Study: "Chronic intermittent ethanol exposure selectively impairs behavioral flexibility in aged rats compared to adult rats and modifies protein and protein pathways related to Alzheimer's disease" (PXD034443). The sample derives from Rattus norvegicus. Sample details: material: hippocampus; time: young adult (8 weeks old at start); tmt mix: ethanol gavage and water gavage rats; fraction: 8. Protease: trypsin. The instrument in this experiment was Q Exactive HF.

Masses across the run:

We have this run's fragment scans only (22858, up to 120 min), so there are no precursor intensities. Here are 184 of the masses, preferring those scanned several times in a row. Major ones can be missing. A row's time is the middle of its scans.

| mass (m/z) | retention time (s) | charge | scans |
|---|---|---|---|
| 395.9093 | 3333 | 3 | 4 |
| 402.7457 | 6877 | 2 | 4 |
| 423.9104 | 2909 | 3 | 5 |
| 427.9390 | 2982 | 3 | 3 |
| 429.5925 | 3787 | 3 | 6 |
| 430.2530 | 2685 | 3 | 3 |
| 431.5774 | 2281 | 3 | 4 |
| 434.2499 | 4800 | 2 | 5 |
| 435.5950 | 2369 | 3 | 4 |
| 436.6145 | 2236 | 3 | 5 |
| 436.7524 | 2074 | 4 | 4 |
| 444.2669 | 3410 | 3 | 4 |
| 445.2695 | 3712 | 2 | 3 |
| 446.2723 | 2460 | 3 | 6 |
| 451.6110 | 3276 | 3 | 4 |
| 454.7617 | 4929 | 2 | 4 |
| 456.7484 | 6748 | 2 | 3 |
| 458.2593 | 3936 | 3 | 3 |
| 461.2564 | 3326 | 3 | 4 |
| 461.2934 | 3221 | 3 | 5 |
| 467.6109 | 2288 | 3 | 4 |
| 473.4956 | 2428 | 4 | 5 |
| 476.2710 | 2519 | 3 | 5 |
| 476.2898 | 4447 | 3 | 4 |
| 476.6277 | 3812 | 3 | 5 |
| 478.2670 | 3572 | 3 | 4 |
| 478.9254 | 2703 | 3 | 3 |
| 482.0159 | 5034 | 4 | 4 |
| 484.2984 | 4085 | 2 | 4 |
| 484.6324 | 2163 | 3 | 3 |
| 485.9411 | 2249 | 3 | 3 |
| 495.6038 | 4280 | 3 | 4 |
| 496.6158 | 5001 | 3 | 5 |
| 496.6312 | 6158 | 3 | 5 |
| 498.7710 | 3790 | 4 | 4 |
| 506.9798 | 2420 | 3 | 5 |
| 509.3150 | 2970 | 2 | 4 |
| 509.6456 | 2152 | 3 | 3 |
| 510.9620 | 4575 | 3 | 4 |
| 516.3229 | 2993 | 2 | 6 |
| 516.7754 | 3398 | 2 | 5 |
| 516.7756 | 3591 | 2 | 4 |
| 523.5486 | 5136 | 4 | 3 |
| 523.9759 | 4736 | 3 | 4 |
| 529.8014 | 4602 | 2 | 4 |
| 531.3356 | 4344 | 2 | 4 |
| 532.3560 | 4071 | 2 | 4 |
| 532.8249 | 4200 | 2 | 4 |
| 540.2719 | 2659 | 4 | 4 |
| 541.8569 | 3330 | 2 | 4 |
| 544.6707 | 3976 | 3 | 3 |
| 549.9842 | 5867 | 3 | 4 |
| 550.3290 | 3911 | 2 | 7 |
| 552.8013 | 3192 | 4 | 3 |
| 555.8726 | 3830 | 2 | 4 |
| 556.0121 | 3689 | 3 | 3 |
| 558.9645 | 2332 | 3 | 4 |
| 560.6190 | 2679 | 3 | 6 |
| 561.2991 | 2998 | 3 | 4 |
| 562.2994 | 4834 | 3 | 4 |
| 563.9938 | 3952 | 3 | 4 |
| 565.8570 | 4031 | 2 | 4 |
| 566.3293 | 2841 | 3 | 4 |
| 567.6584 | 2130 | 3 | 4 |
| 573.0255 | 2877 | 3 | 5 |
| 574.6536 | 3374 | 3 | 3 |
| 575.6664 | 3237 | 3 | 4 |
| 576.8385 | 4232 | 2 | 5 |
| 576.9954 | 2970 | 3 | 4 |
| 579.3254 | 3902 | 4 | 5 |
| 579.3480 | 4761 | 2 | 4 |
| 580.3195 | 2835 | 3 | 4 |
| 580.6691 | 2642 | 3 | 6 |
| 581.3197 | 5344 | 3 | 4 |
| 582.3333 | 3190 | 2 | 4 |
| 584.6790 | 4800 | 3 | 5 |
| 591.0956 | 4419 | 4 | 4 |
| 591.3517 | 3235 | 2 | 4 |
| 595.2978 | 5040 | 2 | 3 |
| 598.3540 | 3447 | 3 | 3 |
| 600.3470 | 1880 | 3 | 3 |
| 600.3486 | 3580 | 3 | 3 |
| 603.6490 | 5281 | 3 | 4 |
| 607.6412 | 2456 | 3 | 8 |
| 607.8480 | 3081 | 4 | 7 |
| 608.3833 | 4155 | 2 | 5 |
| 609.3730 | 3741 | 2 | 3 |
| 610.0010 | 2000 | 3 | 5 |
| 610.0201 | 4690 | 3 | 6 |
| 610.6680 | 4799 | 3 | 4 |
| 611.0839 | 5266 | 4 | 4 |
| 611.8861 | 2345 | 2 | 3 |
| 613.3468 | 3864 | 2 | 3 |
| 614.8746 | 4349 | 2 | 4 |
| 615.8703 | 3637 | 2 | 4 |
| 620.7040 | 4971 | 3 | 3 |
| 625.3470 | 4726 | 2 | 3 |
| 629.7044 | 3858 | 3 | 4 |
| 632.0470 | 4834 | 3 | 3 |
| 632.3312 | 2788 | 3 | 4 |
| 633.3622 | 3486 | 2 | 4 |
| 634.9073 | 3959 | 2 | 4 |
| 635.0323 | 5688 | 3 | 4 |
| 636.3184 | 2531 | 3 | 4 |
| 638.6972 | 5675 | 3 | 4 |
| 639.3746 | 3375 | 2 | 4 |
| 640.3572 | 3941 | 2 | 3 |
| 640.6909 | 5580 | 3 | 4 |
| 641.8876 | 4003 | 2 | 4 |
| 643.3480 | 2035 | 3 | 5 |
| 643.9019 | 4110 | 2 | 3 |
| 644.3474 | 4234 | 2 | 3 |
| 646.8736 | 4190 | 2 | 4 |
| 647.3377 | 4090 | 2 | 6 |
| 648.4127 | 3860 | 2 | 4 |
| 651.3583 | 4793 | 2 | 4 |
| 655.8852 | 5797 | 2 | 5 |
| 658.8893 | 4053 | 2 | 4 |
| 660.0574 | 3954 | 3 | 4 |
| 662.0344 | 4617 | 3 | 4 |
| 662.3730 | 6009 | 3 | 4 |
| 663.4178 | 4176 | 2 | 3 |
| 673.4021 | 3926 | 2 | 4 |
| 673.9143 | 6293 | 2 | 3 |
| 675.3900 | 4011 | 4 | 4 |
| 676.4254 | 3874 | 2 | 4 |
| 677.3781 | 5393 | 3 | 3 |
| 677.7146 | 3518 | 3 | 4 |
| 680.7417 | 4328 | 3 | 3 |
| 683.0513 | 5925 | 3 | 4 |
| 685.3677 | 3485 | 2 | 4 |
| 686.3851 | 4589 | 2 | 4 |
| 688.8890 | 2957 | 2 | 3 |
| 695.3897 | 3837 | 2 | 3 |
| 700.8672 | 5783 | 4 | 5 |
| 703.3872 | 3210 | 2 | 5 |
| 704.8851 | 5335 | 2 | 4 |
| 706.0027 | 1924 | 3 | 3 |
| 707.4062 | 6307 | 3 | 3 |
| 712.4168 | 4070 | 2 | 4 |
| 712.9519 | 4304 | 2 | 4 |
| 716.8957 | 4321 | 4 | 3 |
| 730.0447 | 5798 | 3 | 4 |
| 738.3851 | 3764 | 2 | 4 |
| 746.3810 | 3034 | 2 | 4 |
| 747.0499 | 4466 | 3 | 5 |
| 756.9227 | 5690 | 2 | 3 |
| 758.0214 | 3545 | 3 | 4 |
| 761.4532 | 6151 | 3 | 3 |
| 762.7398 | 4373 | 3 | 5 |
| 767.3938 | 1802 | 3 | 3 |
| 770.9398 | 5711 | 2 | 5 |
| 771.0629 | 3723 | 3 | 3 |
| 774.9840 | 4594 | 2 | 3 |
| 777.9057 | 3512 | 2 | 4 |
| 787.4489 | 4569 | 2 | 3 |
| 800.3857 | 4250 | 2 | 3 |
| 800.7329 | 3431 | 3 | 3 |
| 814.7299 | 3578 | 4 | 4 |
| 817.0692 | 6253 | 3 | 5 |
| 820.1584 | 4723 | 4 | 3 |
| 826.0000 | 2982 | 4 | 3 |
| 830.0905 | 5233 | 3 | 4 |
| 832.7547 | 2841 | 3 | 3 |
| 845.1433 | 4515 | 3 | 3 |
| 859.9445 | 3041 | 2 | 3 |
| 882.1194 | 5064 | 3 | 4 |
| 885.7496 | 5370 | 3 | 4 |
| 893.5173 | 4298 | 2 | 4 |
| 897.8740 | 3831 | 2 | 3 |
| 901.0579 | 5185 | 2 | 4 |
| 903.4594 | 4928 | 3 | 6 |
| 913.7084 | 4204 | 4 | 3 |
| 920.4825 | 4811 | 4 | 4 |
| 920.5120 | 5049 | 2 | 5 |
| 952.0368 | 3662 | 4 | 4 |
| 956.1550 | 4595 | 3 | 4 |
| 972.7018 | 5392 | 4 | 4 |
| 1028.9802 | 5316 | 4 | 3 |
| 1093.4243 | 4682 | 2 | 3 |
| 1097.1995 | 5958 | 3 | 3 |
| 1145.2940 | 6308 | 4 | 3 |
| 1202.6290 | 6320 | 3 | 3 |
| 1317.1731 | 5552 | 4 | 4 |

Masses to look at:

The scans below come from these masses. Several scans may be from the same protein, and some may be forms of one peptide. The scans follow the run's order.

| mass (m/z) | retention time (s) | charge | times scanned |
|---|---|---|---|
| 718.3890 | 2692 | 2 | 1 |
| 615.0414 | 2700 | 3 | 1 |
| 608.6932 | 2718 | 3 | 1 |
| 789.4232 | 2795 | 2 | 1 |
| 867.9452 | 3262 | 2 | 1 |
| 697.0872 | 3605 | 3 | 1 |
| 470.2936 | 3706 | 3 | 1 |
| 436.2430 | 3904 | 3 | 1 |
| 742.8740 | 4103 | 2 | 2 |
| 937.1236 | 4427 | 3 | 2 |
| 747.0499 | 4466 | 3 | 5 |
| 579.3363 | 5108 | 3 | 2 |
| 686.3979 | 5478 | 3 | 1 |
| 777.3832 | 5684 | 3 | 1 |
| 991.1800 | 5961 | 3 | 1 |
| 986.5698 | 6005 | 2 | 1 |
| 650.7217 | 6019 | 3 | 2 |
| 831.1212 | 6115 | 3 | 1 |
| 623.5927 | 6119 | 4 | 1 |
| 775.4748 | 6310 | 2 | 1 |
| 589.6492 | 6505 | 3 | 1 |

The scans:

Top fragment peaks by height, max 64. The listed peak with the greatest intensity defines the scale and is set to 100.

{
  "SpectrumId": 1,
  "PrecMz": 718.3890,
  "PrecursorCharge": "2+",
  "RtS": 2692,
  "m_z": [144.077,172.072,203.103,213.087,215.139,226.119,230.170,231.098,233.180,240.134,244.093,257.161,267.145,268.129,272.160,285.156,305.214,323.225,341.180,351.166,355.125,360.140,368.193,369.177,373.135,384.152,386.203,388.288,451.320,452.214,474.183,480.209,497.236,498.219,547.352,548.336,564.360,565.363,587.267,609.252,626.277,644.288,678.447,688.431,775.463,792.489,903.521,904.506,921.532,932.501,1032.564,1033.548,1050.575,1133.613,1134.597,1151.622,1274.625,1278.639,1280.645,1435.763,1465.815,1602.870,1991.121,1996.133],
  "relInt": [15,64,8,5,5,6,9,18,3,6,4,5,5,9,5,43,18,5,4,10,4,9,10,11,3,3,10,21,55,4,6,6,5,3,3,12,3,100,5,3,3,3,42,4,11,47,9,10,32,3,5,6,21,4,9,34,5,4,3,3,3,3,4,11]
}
Ions assigned: 565.36: y2, 172.07: b2, 451.32: y1, 792.49: y4, 285.16: b3, 678.45: y3, 1151.62: y7, 921.53: y5, 1050.58: y6, 305.21: cleaved tag, 231.10: internal-TE, 144.08: a2, 548.34: y2-17, 369.18: b4-17, 775.46: y4-17, 368.19: b4-18, 386.20: b4, 904.51: y5-17, 360.14: internal-TEE, 1134.60: y7-17, 268.13: b3-17, 903.52: y5-18, 203.10: internal-TE-28, 474.18: internal-TEEN, 1033.55: y6-17, 215.14: internal-IT, 257.16: a3, 1032.56: y6-18, 213.09: internal-TE-18, 267.15: b3-18, 497.24: b5-18, 272.16: internal-GIT, 244.09: internal-EN, 355.13: internal-EEN-18, 1133.61: y7-18, 644.29: b6, 498.22: b5-17, 547.35: y2-18, 1435.76: prec, 373.14: internal-EEN, 626.28: b6-18
Assignment: NGITEENLNK[+304.2071], probability 99%

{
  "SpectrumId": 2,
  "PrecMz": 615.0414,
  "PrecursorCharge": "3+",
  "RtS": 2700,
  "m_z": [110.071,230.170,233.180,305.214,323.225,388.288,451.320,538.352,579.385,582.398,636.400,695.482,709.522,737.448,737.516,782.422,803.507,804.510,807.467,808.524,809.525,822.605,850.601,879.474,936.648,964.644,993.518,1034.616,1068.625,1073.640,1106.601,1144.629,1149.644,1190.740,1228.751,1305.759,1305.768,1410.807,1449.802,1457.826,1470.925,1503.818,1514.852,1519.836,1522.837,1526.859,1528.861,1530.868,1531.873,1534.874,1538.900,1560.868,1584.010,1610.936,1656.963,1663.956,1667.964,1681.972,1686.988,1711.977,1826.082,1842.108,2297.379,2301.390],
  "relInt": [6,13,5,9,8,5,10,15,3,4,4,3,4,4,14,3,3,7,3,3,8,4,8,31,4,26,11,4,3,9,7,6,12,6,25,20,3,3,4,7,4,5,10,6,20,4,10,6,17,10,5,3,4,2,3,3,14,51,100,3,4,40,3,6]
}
Ions assigned: 879.47: y5, 964.64: b3, 538.35: y2, 737.52: b1, 993.52: y6, 451.32: y1, 305.21: cleaved tag, 850.60: b2, 1106.60: y7, 1190.74: b5, 936.65: a3, 709.52: a1, 822.61: a2, 782.42: y4, 1305.77: b6
Assignment: [+304.2071]-K[+304.2071]INPEN[+0.9840]SK[+304.2071], probability 99%

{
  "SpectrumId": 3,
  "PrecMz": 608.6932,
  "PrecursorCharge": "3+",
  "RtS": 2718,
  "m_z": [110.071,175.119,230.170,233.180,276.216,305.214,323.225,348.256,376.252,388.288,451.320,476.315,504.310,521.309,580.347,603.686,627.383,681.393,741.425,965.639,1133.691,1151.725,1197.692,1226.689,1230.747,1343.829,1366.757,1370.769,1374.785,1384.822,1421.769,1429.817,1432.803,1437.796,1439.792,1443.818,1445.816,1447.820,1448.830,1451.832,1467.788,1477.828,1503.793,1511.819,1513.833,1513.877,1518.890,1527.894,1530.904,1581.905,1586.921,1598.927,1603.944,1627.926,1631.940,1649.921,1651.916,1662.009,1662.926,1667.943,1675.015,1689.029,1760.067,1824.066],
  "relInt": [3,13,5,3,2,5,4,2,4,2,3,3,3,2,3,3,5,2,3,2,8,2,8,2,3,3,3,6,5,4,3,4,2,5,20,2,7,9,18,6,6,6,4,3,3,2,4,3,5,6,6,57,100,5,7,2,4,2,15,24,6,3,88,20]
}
Ions assigned: 1824.07: prec, 1448.83: y9, 175.12: y1, 1133.69: b5-64, 1197.69: b5, 1631.94: b9-18, 627.38: y5, 305.21: cleaved tag, 376.25: b1, 1384.82: y9-64, 741.43: y6, 1230.75: b6-64, 476.32: a2, 1343.83: b7-64, 504.31: b2, 348.26: a1
Assignment: [+304.2071]-AQM[+15.9949]K[+304.2071]NPILER, probability 90%

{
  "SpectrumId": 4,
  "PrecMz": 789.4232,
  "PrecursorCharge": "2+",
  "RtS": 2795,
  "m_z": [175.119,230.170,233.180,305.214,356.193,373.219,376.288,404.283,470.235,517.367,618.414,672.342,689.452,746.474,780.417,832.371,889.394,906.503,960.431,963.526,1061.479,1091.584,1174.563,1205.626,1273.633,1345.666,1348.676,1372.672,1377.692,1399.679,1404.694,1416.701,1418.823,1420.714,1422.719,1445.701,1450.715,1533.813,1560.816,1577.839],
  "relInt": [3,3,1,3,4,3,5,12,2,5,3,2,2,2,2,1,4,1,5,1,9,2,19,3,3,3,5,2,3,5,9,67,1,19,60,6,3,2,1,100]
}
Ions assigned: 1577.84: prec, 1174.56: y11, 404.28: b1, 1061.48: y10, 376.29: a1, 960.43: y9, 517.37: b2, 889.39: y8, 356.19: y3-17, 305.21: cleaved tag, 1205.63: b9, 618.41: b3, 373.22: y3, 175.12: y1, 689.45: b4, 1091.58: b8, 470.24: y4-17, 780.42: prec-18^2, 672.34: y6, 746.47: b5, 906.50: b6, 832.37: y7, 963.53: b7
Assignment: [+304.2071]-VLTAGC[+57.0215]GQNPTR, probability 99%

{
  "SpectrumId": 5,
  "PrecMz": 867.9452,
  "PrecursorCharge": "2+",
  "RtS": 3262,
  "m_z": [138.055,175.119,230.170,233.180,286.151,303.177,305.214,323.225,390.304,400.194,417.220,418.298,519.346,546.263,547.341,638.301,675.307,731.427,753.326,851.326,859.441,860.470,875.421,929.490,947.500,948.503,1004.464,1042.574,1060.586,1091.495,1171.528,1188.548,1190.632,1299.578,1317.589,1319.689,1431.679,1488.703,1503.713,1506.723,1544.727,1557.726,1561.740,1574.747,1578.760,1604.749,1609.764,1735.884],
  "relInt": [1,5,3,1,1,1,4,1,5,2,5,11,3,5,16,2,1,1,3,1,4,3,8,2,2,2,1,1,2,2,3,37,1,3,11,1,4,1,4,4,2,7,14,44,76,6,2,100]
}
Ions assigned: 1188.55: y10, 547.34: b2, 418.30: b1, 1317.59: y11, 875.42: y7, 546.26: y4, 175.12: y1, 417.22: y3, 390.30: a1, 305.21: cleaved tag, 1171.53: y10-17, 860.47: b5, 519.35: a2, 1299.58: y11-18, 1060.59: b7, 400.19: y3-17, 948.50: b6 M+1, 1091.50: y9, 947.50: b6, 929.49: b6-18, 1004.46: y8, 303.18: y2, 675.31: y5, 1042.57: b7-18, 731.43: b4, 286.15: y2-17
Assignment: [+304.2071]-LEPSESLEENQR, probability 99%

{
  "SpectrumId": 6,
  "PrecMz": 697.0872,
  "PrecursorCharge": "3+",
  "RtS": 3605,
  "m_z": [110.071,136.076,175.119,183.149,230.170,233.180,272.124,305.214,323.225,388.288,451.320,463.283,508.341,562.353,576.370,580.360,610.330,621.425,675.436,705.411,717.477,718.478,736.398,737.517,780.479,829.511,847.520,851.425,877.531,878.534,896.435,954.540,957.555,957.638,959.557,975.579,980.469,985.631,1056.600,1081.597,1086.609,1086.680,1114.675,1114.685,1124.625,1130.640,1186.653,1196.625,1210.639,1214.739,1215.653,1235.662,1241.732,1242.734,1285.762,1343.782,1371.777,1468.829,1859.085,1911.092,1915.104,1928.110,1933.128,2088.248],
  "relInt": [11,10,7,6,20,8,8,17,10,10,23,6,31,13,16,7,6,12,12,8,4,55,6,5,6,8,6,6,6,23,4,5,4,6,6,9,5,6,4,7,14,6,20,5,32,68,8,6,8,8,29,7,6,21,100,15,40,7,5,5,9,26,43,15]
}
Ions assigned: 718.48: y4, 1371.78: b6, 508.34: y2, 451.32: y1, 1242.73: b5, 1114.68: b4, 305.21: cleaved tag, 1343.78: a6, 1086.61: y7-18, 621.43: y3, 975.58: y6, 1214.74: a5, 829.51: y5-18, 1468.83: b7, 847.52: y5, 957.64: a3, 1086.68: a4, 985.63: b3, 737.52: b1
Assignment: [+304.2071]-K[+304.2071]TFEQEPLGK[+304.2071], probability 99%

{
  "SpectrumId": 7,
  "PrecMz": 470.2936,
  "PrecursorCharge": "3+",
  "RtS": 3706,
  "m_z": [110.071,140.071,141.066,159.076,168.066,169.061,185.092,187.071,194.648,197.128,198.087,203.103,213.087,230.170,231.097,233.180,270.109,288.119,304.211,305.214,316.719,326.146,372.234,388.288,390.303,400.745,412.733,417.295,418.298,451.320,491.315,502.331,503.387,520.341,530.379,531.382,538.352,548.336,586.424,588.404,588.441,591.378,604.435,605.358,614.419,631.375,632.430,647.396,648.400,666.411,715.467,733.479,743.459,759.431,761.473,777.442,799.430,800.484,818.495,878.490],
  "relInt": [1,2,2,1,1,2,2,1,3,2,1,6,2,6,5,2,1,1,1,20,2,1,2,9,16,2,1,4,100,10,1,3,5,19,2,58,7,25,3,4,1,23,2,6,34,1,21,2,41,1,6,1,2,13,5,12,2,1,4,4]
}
Ions assigned: 418.30: b1, 531.38: b2, 648.40: y4, 614.42: b3-18, 591.38: y3, 632.43: b3, 305.21: cleaved tag, 520.34: y2, 390.30: a1, 759.43: y5-18, 777.44: y5, 451.32: y1, 203.10: internal-TE-28, 503.39: a2, 761.47: b4, 231.10: internal-TE, 818.50: b5, 878.49: y6, 502.33: y2-18, 213.09: internal-TE-18, 169.06: internal-EG-18, 743.46: b4-18, 604.44: a3, 141.07: internal-AS[-18.0106], 733.48: a4, 800.48: b5-18, 270.11: internal-TEG-18, 159.08: internal-EG-28, 288.12: internal-TEG, 198.09: internal-GAS[-18.0106], 631.38: y4-17, 187.07: internal-EG
Assignment: [+304.2071]-LITEGAS[-18.0106]K[+304.2071], probability 90%

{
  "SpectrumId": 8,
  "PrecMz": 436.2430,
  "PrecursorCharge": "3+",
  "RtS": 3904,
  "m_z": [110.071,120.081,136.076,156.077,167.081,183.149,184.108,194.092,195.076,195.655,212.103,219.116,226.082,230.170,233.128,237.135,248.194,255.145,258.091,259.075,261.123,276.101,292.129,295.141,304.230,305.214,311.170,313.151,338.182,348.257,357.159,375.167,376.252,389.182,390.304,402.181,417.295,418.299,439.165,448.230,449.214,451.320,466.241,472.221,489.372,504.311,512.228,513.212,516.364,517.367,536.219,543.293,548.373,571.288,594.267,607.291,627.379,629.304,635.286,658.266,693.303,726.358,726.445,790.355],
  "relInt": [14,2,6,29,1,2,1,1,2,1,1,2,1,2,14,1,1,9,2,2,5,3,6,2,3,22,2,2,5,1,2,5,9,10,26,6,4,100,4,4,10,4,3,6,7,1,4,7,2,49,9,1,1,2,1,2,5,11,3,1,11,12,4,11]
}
Ions assigned: 418.30: b1, 517.37: b2, 156.08: y1, 390.30: a1, 305.21: cleaved tag, 110.07: immonium H, 233.13: internal-PY-28, 726.36: y6-64, 790.36: y6, 693.30: y5, 629.30: y5-64, 389.18: internal-PYQ, 536.22: internal-PYQM[+15.9949], 255.15: y2, 489.37: a2, 513.21: y4-17, 136.08: immonium Y, 402.18: y3, 292.13: internal-YQ, 261.12: internal-PY, 375.17: internal-QM[+15.9949]V, 338.18: y3-64, 439.17: internal-YQM[+15.9949], 512.23: y4-18, 276.10: internal-QM[+15.9949], 635.29: internal-PYQM[+15.9949]V, 466.24: y4-64, 237.14: y2-18
Assignment: [+304.2071]-LVPYQM[+15.9949]VH, probability 99%

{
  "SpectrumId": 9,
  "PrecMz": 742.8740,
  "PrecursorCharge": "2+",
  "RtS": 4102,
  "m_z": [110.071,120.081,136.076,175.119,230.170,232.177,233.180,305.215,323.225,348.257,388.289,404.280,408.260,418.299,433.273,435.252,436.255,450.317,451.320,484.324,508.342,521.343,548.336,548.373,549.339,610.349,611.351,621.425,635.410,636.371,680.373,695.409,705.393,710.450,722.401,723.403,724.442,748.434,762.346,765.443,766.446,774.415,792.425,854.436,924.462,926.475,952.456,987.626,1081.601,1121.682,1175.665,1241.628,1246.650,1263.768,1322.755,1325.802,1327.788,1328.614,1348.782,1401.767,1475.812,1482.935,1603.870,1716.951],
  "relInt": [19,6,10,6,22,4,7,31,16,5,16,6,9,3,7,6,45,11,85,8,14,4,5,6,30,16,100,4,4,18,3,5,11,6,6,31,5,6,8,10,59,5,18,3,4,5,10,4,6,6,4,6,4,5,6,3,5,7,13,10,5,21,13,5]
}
Ions assigned: 611.35: y2, 451.32: y1, 436.26: b1, 305.22: cleaved tag, 723.40: b4, 549.34: b2, 636.37: b3, 705.39: b4-18, 408.26: a1, 762.35: y3, 695.41: a4, 521.34: a2
Assignment: [+304.2071]-MLSSC[+47.9847]C[+57.0215]K[+304.2071], probability 90%

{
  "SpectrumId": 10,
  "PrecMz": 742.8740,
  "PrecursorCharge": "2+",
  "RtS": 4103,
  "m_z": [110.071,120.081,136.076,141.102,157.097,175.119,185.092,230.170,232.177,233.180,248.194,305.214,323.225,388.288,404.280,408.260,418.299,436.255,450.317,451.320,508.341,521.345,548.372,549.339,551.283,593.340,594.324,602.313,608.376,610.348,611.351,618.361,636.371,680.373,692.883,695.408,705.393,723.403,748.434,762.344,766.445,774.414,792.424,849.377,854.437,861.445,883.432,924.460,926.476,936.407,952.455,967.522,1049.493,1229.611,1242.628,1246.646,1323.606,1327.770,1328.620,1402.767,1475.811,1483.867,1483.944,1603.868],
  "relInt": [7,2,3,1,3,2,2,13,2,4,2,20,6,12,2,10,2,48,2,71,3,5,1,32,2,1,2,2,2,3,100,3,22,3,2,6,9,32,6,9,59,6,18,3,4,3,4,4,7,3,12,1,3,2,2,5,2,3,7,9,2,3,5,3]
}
Same precursor as scan 9 and at about the same time. A modification may sit on another residue here, which would move the fragments between the two sites. The peaks in common include scan 9's b1, b2, b3, b4, y1 and y3.
Ions assigned: 451.32: y1, 436.26: b1, 723.40: b4, 549.34: b2, 636.37: b3, 305.21: cleaved tag, 408.26: a1, 705.39: b4-18, 762.34: y3, 695.41: a4, 521.35: a2, 883.43: b5, 936.41: y5, 618.36: b3-18, 1049.49: y6, 849.38: y4, 608.38: a3, 602.31: y2
Assignment: [+304.2071]-MLSSC[+57.0215]C[+47.9847]K[+304.2071], probability 90%

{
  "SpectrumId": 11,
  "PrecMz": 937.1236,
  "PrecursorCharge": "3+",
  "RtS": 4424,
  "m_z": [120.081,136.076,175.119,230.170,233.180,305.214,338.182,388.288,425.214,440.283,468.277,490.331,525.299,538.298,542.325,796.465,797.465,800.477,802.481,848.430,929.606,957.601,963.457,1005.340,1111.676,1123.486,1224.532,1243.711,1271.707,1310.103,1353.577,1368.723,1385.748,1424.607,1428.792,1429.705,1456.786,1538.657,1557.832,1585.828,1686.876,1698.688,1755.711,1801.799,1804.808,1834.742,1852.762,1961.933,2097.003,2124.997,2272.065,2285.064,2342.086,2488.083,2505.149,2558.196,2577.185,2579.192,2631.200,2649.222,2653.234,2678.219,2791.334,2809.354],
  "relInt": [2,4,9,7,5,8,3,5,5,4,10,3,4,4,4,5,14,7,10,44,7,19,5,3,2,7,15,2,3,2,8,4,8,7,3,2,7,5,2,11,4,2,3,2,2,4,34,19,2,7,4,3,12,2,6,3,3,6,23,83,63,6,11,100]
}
Ions assigned: 2809.35: prec, 848.43: y6, 1852.76: y15, 1961.93: b12, 957.60: b3, 1224.53: y9, 2342.09: y17, 1585.83: b9, 468.28: b1, 175.12: y1, 1353.58: y10, 305.21: cleaved tag, 1385.75: b7, 1123.49: y8, 2125.00: b13, 1456.79: b8, 1424.61: y11, 929.61: a3, 425.21: y3, 1538.66: y12, 963.46: y7, 440.28: a1, 538.30: y4, 1686.88: b10, 1368.72: b7-17, 2272.07: b14, 525.30: b2, 1834.74: y15-18, 136.08: immonium Y, 2285.06: y16, 1271.71: b6, 490.33: internal-GK[+304.2071], 1428.79: a8, 1755.71: y14, 338.18: y2, 2097.00: a13, 1243.71: a6, 120.08: immonium F, 1111.68: b5, 1557.83: a9, 1698.69: y13
Assignment: [+304.2071]-YGK[+304.2071]PGC[+57.0215]NAETC[+57.0215]DYFLSYR, probability 99%

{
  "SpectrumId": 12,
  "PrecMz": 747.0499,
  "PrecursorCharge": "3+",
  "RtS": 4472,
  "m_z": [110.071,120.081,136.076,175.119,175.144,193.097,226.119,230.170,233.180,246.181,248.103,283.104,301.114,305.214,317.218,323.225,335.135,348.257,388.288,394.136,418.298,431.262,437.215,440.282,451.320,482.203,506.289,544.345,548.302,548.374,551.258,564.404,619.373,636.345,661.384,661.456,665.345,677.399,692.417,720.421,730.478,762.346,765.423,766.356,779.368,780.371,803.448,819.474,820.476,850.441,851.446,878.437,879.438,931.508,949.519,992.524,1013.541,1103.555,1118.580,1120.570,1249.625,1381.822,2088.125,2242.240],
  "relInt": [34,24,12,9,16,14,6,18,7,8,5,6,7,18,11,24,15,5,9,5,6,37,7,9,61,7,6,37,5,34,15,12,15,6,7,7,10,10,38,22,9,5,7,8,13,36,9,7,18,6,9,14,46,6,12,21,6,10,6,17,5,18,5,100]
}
Ions assigned: no assignments
Assignment: no reliable match

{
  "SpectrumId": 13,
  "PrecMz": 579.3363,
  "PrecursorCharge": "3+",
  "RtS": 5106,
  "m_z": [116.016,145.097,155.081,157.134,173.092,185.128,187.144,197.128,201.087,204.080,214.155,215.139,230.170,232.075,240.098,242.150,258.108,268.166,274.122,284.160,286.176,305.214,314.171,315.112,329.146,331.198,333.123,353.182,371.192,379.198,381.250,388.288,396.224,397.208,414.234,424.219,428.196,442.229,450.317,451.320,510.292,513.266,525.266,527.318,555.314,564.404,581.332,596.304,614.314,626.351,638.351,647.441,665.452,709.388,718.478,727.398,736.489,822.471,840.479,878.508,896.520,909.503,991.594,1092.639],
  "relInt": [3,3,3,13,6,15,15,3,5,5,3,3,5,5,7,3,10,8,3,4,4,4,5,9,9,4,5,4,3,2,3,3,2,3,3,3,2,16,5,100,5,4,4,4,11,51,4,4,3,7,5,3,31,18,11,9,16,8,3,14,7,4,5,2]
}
Ions assigned: 451.32: y1, 564.40: y2, 665.45: y3, 709.39: b7-18, 736.49: y4, 442.23: b4, 185.13: b2, 187.14: internal-TL-28, 878.51: y5-18, 157.13: a2, 718.48: y4-18, 555.31: b5, 258.11: internal-EQ, 315.11: internal-C[+57.0215]AT-18, 329.15: internal-AEQ, 727.40: b7, 822.47: b8-18, 626.35: b6, 240.10: internal-EQ-18, 896.52: y5, 173.09: internal-AT, 314.17: b3, 333.12: internal-C[+57.0215]AT, 232.08: internal-C[+57.0215]A, 201.09: internal-AE, 204.08: internal-C[+57.0215]A-28, 991.59: y6-18, 286.18: a3, 305.21: cleaved tag, 353.18: internal-EQI-18, 527.32: a5, 215.14: internal-TL, 840.48: b8, 371.19: internal-EQI, 145.10: internal-AT-28, 197.13: internal-TL-18, 647.44: y3-18, 274.12: internal-LC[+57.0215], 424.22: b4-18, 414.23: a4, 242.15: internal-QI, 214.16: internal-QI-28, 155.08: internal-AT-18, 1092.64: y7-18
Assignment: LAEQIATLC[+57.0215]ATLK[+304.2071], probability 99%

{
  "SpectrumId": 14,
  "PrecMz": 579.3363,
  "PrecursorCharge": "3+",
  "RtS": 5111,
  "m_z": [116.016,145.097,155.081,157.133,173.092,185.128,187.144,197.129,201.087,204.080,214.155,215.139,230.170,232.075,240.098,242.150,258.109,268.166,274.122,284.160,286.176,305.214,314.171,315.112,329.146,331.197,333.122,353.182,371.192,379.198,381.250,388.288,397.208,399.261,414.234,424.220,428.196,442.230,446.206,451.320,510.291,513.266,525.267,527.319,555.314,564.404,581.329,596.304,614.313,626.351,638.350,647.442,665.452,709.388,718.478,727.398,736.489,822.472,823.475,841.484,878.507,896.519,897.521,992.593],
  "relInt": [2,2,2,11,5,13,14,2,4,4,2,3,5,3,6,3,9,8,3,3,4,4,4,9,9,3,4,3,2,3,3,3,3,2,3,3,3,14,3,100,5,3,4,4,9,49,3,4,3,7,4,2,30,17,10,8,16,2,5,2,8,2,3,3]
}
Same precursor as scan 13 and at about the same time. Shared peaks include scan 13's b5, b6, b7, y1, y2, y3, y4 and y5.
Ions assigned: 451.32: y1, 564.40: y2, 665.45: y3, 709.39: b7-18, 736.49: y4, 442.23: b4, 187.14: internal-TL-28, 185.13: b2, 157.13: a2, 718.48: y4-18, 555.31: b5, 258.11: internal-EQ, 315.11: internal-C[+57.0215]AT-18, 329.15: internal-AEQ, 727.40: b7, 878.51: y5-18, 626.35: b6, 240.10: internal-EQ-18, 173.09: internal-AT, 305.21: cleaved tag, 314.17: b3, 527.32: a5, 333.12: internal-C[+57.0215]AT, 286.18: a3, 201.09: internal-AE, 204.08: internal-C[+57.0215]A-28, 353.18: internal-EQI-18, 242.15: internal-QI, 274.12: internal-LC[+57.0215], 232.08: internal-C[+57.0215]A, 424.22: b4-18, 215.14: internal-TL, 414.23: a4, 446.21: internal-ATLC[+57.0215], 214.16: internal-QI-28, 155.08: internal-AT-18, 647.44: y3-18, 896.52: y5, 197.13: internal-TL-18, 371.19: internal-EQI, 822.47: b8-18, 145.10: internal-AT-28, 399.26: internal-IATL
Assignment: LAEQIATLC[+57.0215]ATLK[+304.2071], probability 99%

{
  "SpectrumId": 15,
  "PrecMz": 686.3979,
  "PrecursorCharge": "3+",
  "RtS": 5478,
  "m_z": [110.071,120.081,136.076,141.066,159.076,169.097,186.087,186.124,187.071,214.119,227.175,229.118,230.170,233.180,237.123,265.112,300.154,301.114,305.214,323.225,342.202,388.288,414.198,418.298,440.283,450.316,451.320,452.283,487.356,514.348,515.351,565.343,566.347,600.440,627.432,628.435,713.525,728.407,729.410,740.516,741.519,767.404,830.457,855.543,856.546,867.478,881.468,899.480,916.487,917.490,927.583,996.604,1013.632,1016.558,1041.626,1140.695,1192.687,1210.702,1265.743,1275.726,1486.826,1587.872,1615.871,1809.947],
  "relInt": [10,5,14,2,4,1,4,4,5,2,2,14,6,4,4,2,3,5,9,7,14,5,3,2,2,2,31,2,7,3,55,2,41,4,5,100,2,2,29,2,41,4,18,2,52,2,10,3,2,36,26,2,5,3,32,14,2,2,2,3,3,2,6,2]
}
Ions assigned: 628.44: b3, 515.35: b2, 856.55: b5, 741.52: b4, 566.35: y2, 917.49: y5, 1041.63: b7, 451.32: y1, 729.41: y3, 927.58: b6, 830.46: y4, 1140.70: b8, 136.08: immonium Y, 229.12: internal-LD, 342.20: internal-LLD, 305.21: cleaved tag, 487.36: a2, 301.11: internal-DAN, 187.07: internal-DA, 1013.63: a7, 186.09: internal-AN, 186.12: internal-NV-28, 600.44: a3, 159.08: internal-DA-28, 899.48: y5-18, 1016.56: y6, 414.20: internal-LDAN, 300.15: internal-LDA, 214.12: internal-NV, 227.18: internal-IL, 713.53: a4, 1210.70: b9-17
Assignment: [+304.2071]-PILLDANVSTYDK[+304.2071], probability 99%

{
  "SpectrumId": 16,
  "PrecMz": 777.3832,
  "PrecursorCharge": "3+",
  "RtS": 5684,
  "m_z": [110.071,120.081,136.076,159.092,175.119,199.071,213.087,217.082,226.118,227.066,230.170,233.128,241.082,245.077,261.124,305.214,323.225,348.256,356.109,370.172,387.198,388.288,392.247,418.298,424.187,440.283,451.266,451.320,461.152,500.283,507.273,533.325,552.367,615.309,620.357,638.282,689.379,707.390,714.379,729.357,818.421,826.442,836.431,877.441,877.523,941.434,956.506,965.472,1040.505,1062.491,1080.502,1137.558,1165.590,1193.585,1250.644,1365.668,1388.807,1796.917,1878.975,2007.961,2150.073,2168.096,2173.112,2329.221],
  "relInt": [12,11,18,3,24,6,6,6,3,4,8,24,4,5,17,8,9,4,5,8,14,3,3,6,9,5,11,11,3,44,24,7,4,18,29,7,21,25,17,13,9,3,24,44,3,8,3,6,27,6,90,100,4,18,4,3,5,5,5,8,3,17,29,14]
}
Ions assigned: 1137.56: y9, 1080.50: b7, 877.44: y7, 500.28: y4, 620.36: b3, 1040.51: y8, 707.39: b4, 175.12: y1, 836.43: b5, 507.27: b2, 233.13: internal-PY-28, 689.38: b4-18, 1193.59: b8, 136.08: immonium Y, 615.31: y5, 714.38: y6, 261.12: internal-PY, 387.20: y3, 424.19: internal-PYY, 818.42: b5-18, 305.21: cleaved tag, 370.17: y3-17, 638.28: internal-PYYVD, 965.47: b6, 1062.49: b7-18, 217.08: internal-SE, 199.07: internal-SE-18, 213.09: internal-PD, 245.08: internal-ED, 1165.59: a8, 227.07: internal-ED-18, 1250.64: y10, 1365.67: y11, 461.15: internal-SEED, 392.25: b1
Assignment: [+304.2071]-SDLSEEDLPYYVDLPDR, probability 99%
Further peaks fit a co-eluting peptide: [+304.2071]-LDFFEK[+304.2071]PDYDYLR, charge 3, m/z 777.08; its peaks: 451.27: y3, 533.33: b2, 729.36: y5, 941.43: y7, 956.51: b5, 1388.81: b6, 1796.92: y11, 1878.98: b10

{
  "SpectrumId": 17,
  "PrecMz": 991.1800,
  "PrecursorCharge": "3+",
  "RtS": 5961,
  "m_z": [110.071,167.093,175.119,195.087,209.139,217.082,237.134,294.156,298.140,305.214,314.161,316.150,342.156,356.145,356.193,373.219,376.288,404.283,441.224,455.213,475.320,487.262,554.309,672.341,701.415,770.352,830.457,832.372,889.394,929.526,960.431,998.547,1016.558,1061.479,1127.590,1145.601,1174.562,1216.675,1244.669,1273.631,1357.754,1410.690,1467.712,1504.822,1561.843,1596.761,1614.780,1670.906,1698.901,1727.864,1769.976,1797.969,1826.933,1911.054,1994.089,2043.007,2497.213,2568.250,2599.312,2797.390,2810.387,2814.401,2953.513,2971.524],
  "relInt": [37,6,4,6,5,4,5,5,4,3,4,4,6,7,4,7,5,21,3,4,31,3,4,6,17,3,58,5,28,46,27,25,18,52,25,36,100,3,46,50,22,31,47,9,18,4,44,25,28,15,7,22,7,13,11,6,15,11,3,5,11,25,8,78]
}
Compared with scan 4, the neutral mass is about 1393.69 Da heavier. Recurring here: that scan's y1, y3, y6, y7, y8, y9, y10 and y11. Shifted by that mass: scan 4's b2 to 1911.05 (b15 here), b9 to 2599.31 (b22 here).
Ions assigned: 1174.56: y11, 2971.52: prec, 830.46: b5, 1061.48: y10, 1273.63: y12, 1467.71: y14, 929.53: b6, 1244.67: b9, 1614.78: y15, 110.07: immonium H, 1145.60: b8, 475.32: b2, 1410.69: y13, 1698.90: b13, 889.39: y8, 960.43: y9, 1670.91: a13, 998.55: b7-18, 1127.59: b8-18, 1357.75: b10, 1797.97: b14, 404.28: b1, 1561.84: b12, 1016.56: b7, 701.42: b4, 1727.86: y16, 2497.21: y23, 1911.05: b15, 1994.09: b16-18, 2568.25: y24, 1504.82: b11, 1769.98: a14, 1826.93: y17, 373.22: y3, 356.15: internal-PEE, 342.16: internal-FGH, 167.09: internal-GH-28, 195.09: internal-GH, 2043.01: y19, 672.34: y6, 832.37: y7, 209.14: internal-HV-28, 237.13: internal-HV, 2797.39: b24, 294.16: internal-GHV, 376.29: a1, 217.08: internal-SE, 298.14: internal-APE, 175.12: y1, 1596.76: y15-18, 455.21: internal-PEEV, 356.19: y3-17, 316.15: internal-EVS, 2599.31: b22, 441.22: internal-FGHV, 305.21: cleaved tag, 1216.68: a9, 487.26: y4
Assignment: [+304.2071]-VAPEEVSEVIFGHVLTAGC[+57.0215]GQNPTR, probability 99%

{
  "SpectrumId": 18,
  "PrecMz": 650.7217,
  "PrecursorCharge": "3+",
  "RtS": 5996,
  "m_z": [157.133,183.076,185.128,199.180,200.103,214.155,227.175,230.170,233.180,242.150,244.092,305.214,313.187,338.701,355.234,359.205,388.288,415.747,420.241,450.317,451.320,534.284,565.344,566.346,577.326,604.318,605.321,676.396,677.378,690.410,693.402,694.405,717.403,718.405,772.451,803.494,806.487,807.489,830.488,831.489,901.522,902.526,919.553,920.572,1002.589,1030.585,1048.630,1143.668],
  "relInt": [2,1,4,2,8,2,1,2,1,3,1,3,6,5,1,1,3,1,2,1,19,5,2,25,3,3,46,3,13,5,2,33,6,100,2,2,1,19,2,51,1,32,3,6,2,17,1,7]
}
Ions assigned: 718.41: b4, 831.49: b5, 605.32: b3, 694.41: y3, 902.53: b6, 566.35: y2, 807.49: y4, 451.32: y1, 1030.59: b7, 677.38: y3-17, 200.10: internal-AQ, 1143.67: b8, 313.19: internal-LAQ, 920.57: y5, 534.28: b2, 338.70: y3-18^2, 690.41: a4, 185.13: internal-AL, 676.40: y3-18, 242.15: internal-QL, 305.21: cleaved tag, 577.33: a3, 199.18: internal-LL-28, 214.16: internal-QL-28, 420.24: b1, 1002.59: a7, 803.49: a5, 157.13: internal-AL-28, 227.18: internal-LL, 1048.63: y6, 355.23: internal-QLI, 244.09: internal-QD
Assignment: [+304.2071]-DNALLAQLIQDK[+304.2071], probability 99%

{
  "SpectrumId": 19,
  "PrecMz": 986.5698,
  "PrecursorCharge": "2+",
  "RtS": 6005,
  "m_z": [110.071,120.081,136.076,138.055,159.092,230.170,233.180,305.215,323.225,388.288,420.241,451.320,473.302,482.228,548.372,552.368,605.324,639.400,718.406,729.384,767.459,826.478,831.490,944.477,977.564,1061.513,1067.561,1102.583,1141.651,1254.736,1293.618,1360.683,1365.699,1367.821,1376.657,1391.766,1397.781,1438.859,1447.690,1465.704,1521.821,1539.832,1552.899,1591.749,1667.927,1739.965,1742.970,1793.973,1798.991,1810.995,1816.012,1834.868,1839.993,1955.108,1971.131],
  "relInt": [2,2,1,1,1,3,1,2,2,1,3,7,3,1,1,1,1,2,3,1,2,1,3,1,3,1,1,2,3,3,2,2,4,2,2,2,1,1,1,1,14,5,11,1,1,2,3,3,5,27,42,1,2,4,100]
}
Compared with scan 18, this peptide measures about 21.98 Da heavier. Recurring here: that scan's b1, b3, b4, b5 and y1.
Ions assigned: 1521.82: b11, 1552.90: y11, 451.32: y1, 420.24: b1, 718.41: b4, 1141.65: y7, 977.56: prec-18^2, 831.49: b5, 1254.74: y8, 305.22: cleaved tag, 1367.82: y9, 605.32: b3, 1438.86: y10
Assignment: [+304.2071]-DNALLAQLIQDK[+304.2071] and a sodium ion in place of a proton (+21.982 Da), position not fixed by the fragments, probability 90%

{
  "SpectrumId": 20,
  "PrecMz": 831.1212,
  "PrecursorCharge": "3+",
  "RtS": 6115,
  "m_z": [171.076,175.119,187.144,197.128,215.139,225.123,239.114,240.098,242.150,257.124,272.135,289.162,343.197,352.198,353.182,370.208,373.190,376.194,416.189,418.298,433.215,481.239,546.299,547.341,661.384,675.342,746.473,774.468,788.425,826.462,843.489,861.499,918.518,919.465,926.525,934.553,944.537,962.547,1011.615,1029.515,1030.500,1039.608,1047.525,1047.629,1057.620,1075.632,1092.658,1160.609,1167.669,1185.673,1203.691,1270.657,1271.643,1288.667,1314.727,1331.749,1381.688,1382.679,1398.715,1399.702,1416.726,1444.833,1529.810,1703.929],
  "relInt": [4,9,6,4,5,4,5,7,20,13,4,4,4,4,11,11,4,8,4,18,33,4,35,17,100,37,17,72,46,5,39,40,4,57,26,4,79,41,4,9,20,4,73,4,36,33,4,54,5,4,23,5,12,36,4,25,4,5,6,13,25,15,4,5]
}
Ions assigned: 661.38: b3, 944.54: b6-18, 1047.53: y9, 774.47: b4, 919.47: y8, 1160.61: y10, 788.43: y7, 962.55: b6, 861.50: b5, 843.49: b5-18, 675.34: y6, 1288.67: y11, 1057.62: b7-18, 546.30: y5, 433.22: y4, 1075.63: b7, 1416.73: y12, 1331.75: b9, 1203.69: b8, 1030.50: y9-17, 242.15: internal-LQ, 418.30: b1, 547.34: b2, 746.47: a4, 1444.83: b10, 257.12: internal-QQ, 1399.70: y12-17, 1271.64: y11-17, 370.21: internal-LQQ, 1029.52: y9-18, 175.12: y1, 376.19: y3, 187.14: internal-TL-28, 1398.72: y12-18, 215.14: internal-TL, 1703.93: b12, 1270.66: y11-18, 272.14: y2-17, 934.55: a6, 289.16: y2, 1314.73: b9-17, 1529.81: y13, 416.19: y4-17, 343.20: internal-TLQ, 373.19: internal-LQM, 1185.67: b8-18, 197.13: internal-TL-18
Assignment: [+304.2071]-IENISTLQQLQMLELGSNR, probability 99%

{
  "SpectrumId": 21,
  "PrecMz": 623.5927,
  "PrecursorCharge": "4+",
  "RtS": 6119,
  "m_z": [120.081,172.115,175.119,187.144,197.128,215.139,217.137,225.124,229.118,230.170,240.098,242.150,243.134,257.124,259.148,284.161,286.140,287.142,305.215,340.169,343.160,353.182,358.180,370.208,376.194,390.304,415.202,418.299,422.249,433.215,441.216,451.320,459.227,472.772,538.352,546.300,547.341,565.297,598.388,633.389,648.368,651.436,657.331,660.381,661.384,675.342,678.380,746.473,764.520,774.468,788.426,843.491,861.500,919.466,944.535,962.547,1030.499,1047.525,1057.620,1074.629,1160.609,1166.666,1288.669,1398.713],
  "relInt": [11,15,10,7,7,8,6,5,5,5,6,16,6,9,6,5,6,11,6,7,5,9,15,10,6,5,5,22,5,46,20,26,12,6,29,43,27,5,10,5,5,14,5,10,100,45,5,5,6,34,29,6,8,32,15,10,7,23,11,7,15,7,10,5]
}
Same neutral mass as scan 20, in a different charge state and at about the same time. Shared peaks include that scan's y4, y5, y6, y7, y8, y9, y10 and y11.
Ions assigned: 661.38: b3, 433.22: y4, 675.34: y6, 546.30: y5, 774.47: b4, 919.47: y8, 788.43: y7, 547.34: b2, 1047.53: y9, 418.30: b1, 242.15: internal-LQ, 358.18: y3-18, 944.54: b6-18, 1160.61: y10, 1057.62: b7-18, 962.55: b6, 1288.67: y11, 175.12: y1, 370.21: internal-LQQ, 257.12: internal-QQ, 861.50: b5, 215.14: internal-TL, 1030.50: y9-17, 187.14: internal-TL-28, 197.13: internal-TL-18, 376.19: y3, 843.49: b5-18, 305.22: cleaved tag, 243.13: internal-LE, 633.39: a3, 1398.71: y12-18, 657.33: y6-18, 746.47: a4, 390.30: a1, 415.20: y4-18, 225.12: internal-LE-18
Assignment: [+304.2071]-IENISTLQQLQMLELGSNR, probability 99%

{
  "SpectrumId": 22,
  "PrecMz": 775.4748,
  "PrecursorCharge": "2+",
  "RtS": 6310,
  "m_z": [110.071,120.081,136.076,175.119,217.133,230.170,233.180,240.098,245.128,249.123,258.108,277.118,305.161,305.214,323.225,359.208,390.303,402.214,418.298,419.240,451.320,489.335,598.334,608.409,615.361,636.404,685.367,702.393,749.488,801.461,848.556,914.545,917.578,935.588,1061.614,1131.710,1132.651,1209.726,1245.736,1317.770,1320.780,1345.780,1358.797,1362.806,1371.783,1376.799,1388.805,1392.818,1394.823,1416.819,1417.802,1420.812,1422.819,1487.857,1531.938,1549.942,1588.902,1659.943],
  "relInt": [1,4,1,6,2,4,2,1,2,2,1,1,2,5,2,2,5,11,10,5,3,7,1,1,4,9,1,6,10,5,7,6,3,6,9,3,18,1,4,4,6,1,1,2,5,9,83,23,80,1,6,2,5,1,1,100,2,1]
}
Ions assigned: 1549.94: prec, 1132.65: y10, 402.21: y3-17, 418.30: b1, 749.49: b4, 1061.61: y9, 636.40: b3, 489.34: b2, 848.56: b5, 935.59: b6, 914.55: y8, 702.39: y6, 175.12: y1, 801.46: y7, 419.24: y3, 305.21: cleaved tag, 390.30: a1, 120.08: immonium F, 615.36: y5, 1131.71: b8, 917.58: b6-18, 305.16: y2-17, 685.37: y6-17, 598.33: y5-17, 608.41: a3
Assignment: [+304.2071]-LAFLVSPVPFR, probability 99%

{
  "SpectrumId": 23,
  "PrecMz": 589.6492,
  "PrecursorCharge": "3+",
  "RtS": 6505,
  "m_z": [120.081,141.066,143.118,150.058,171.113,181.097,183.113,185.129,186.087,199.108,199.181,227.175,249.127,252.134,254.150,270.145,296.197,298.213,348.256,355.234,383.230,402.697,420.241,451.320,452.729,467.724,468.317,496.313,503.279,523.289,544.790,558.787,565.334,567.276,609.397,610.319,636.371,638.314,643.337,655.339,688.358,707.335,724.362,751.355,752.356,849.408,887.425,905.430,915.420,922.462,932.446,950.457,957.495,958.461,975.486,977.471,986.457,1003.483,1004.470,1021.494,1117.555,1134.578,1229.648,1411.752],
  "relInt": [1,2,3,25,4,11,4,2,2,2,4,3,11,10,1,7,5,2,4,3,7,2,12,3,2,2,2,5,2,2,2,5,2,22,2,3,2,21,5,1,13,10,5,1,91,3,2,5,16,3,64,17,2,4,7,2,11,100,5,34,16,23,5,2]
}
Ions assigned: 1003.48: b7-18, 752.36: b4, 932.45: b6-18, 1021.49: b7, 150.06: y1, 1134.58: b8, 567.28: b2, 638.31: b3, 950.46: b6, 1117.56: b8-17, 688.36: b4-64, 420.24: b1, 181.10: internal-PT-18, 249.13: y2, 252.13: internal-PTA-18, 270.15: internal-PTA, 383.23: internal-PTAL, 496.31: internal-PTALL, 1229.65: b9-18, 1004.47: b7-17, 724.36: a4, 171.11: internal-AV, 199.18: internal-LL-28, 849.41: b5, 922.46: a6, 227.18: internal-LL, 610.32: a3, 143.12: internal-AV-28, 199.11: internal-PT, 186.09: internal-AN, 957.50: b7-64, 609.40: internal-PTALLL, 298.21: internal-ALL, 185.13: internal-AL, 503.28: b2-64
Assignment: [+304.2071]-DM[+15.9949]ANPTALLLSAVM, probability 99%

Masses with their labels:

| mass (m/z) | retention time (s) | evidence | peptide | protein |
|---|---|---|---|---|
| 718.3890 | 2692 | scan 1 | NGITEENLNK[+304.2071] | Stxbp1 |
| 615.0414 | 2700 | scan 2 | [+304.2071]-K[+304.2071]INPEN[+0.9840]SK[+304.2071] | Nudc |
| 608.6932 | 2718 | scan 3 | [+304.2071]-AQM[+15.9949]K[+304.2071]NPILER | Stxbp1 |
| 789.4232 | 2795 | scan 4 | [+304.2071]-VLTAGC[+57.0215]GQNPTR | Acat2 |
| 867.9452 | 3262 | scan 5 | [+304.2071]-LEPSESLEENQR | Nf1 |
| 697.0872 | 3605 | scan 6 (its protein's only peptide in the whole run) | [+304.2071]-K[+304.2071]TFEQEPLGK[+304.2071] | Unc5c (rests on one peptide) |
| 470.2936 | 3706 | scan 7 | [+304.2071]-LITEGAS[-18.0106]K[+304.2071] | Idh3a |
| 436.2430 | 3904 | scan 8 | [+304.2071]-LVPYQM[+15.9949]VH | Cox5b |
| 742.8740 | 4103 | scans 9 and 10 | [+304.2071]-MLSSC[+57.0215]C[+47.9847]K[+304.2071] | Stxbp1 |
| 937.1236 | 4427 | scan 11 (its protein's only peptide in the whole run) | [+304.2071]-YGK[+304.2071]PGC[+57.0215]NAETC[+57.0215]DYFLSYR | Frrs1l (rests on one peptide) |
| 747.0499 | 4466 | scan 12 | unlabelled | - |
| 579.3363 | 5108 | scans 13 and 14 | LAEQIATLC[+57.0215]ATLK[+304.2071] | Stxbp1 |
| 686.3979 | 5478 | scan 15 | [+304.2071]-PILLDANVSTYDK[+304.2071] | Stxbp1 |
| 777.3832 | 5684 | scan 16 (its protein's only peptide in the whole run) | [+304.2071]-SDLSEEDLPYYVDLPDR | Dop1b (rests on one peptide) |
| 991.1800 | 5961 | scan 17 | [+304.2071]-VAPEEVSEVIFGHVLTAGC[+57.0215]GQNPTR | Acat2 |
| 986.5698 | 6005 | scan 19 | [+304.2071]-DNALLAQLIQDK[+304.2071] plus a sodium ion in place of a proton (+21.982 Da), site not determined | Stxbp1 |
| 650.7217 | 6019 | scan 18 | [+304.2071]-DNALLAQLIQDK[+304.2071] | Stxbp1 |
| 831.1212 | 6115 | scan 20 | [+304.2071]-IENISTLQQLQMLELGSNR | Ppp1r7 |
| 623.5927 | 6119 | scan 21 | [+304.2071]-IENISTLQQLQMLELGSNR | Ppp1r7 |
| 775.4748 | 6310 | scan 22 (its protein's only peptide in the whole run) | [+304.2071]-LAFLVSPVPFR | Sorbs2 (rests on one peptide) |
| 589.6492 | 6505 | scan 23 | [+304.2071]-DM[+15.9949]ANPTALLLSAVM | Idh3a |

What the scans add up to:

- Scans 1, 3, 9, 10, 13, 14, 15, 18 and 19: 6 peptides of Syntaxin-binding protein 1 (Stxbp1, P61765). These scans cover residues 40-46, 162-184, 197-208, 392-404 and 416-425 of its 594 residues.
- Scans 4 and 17: 2 peptides of Acetyl-CoA acetyltransferase, cytosolic (Acat2, Q5XI22). These scans cover residues 47-71 of its 397 residues.
- Scans 7 and 23: 2 peptides of Isocitrate dehydrogenase [NAD] subunit alpha, mitochondrial (Idh3a, Q99NA5). These scans cover residues 170-177 and 300-313 of its 366 residues.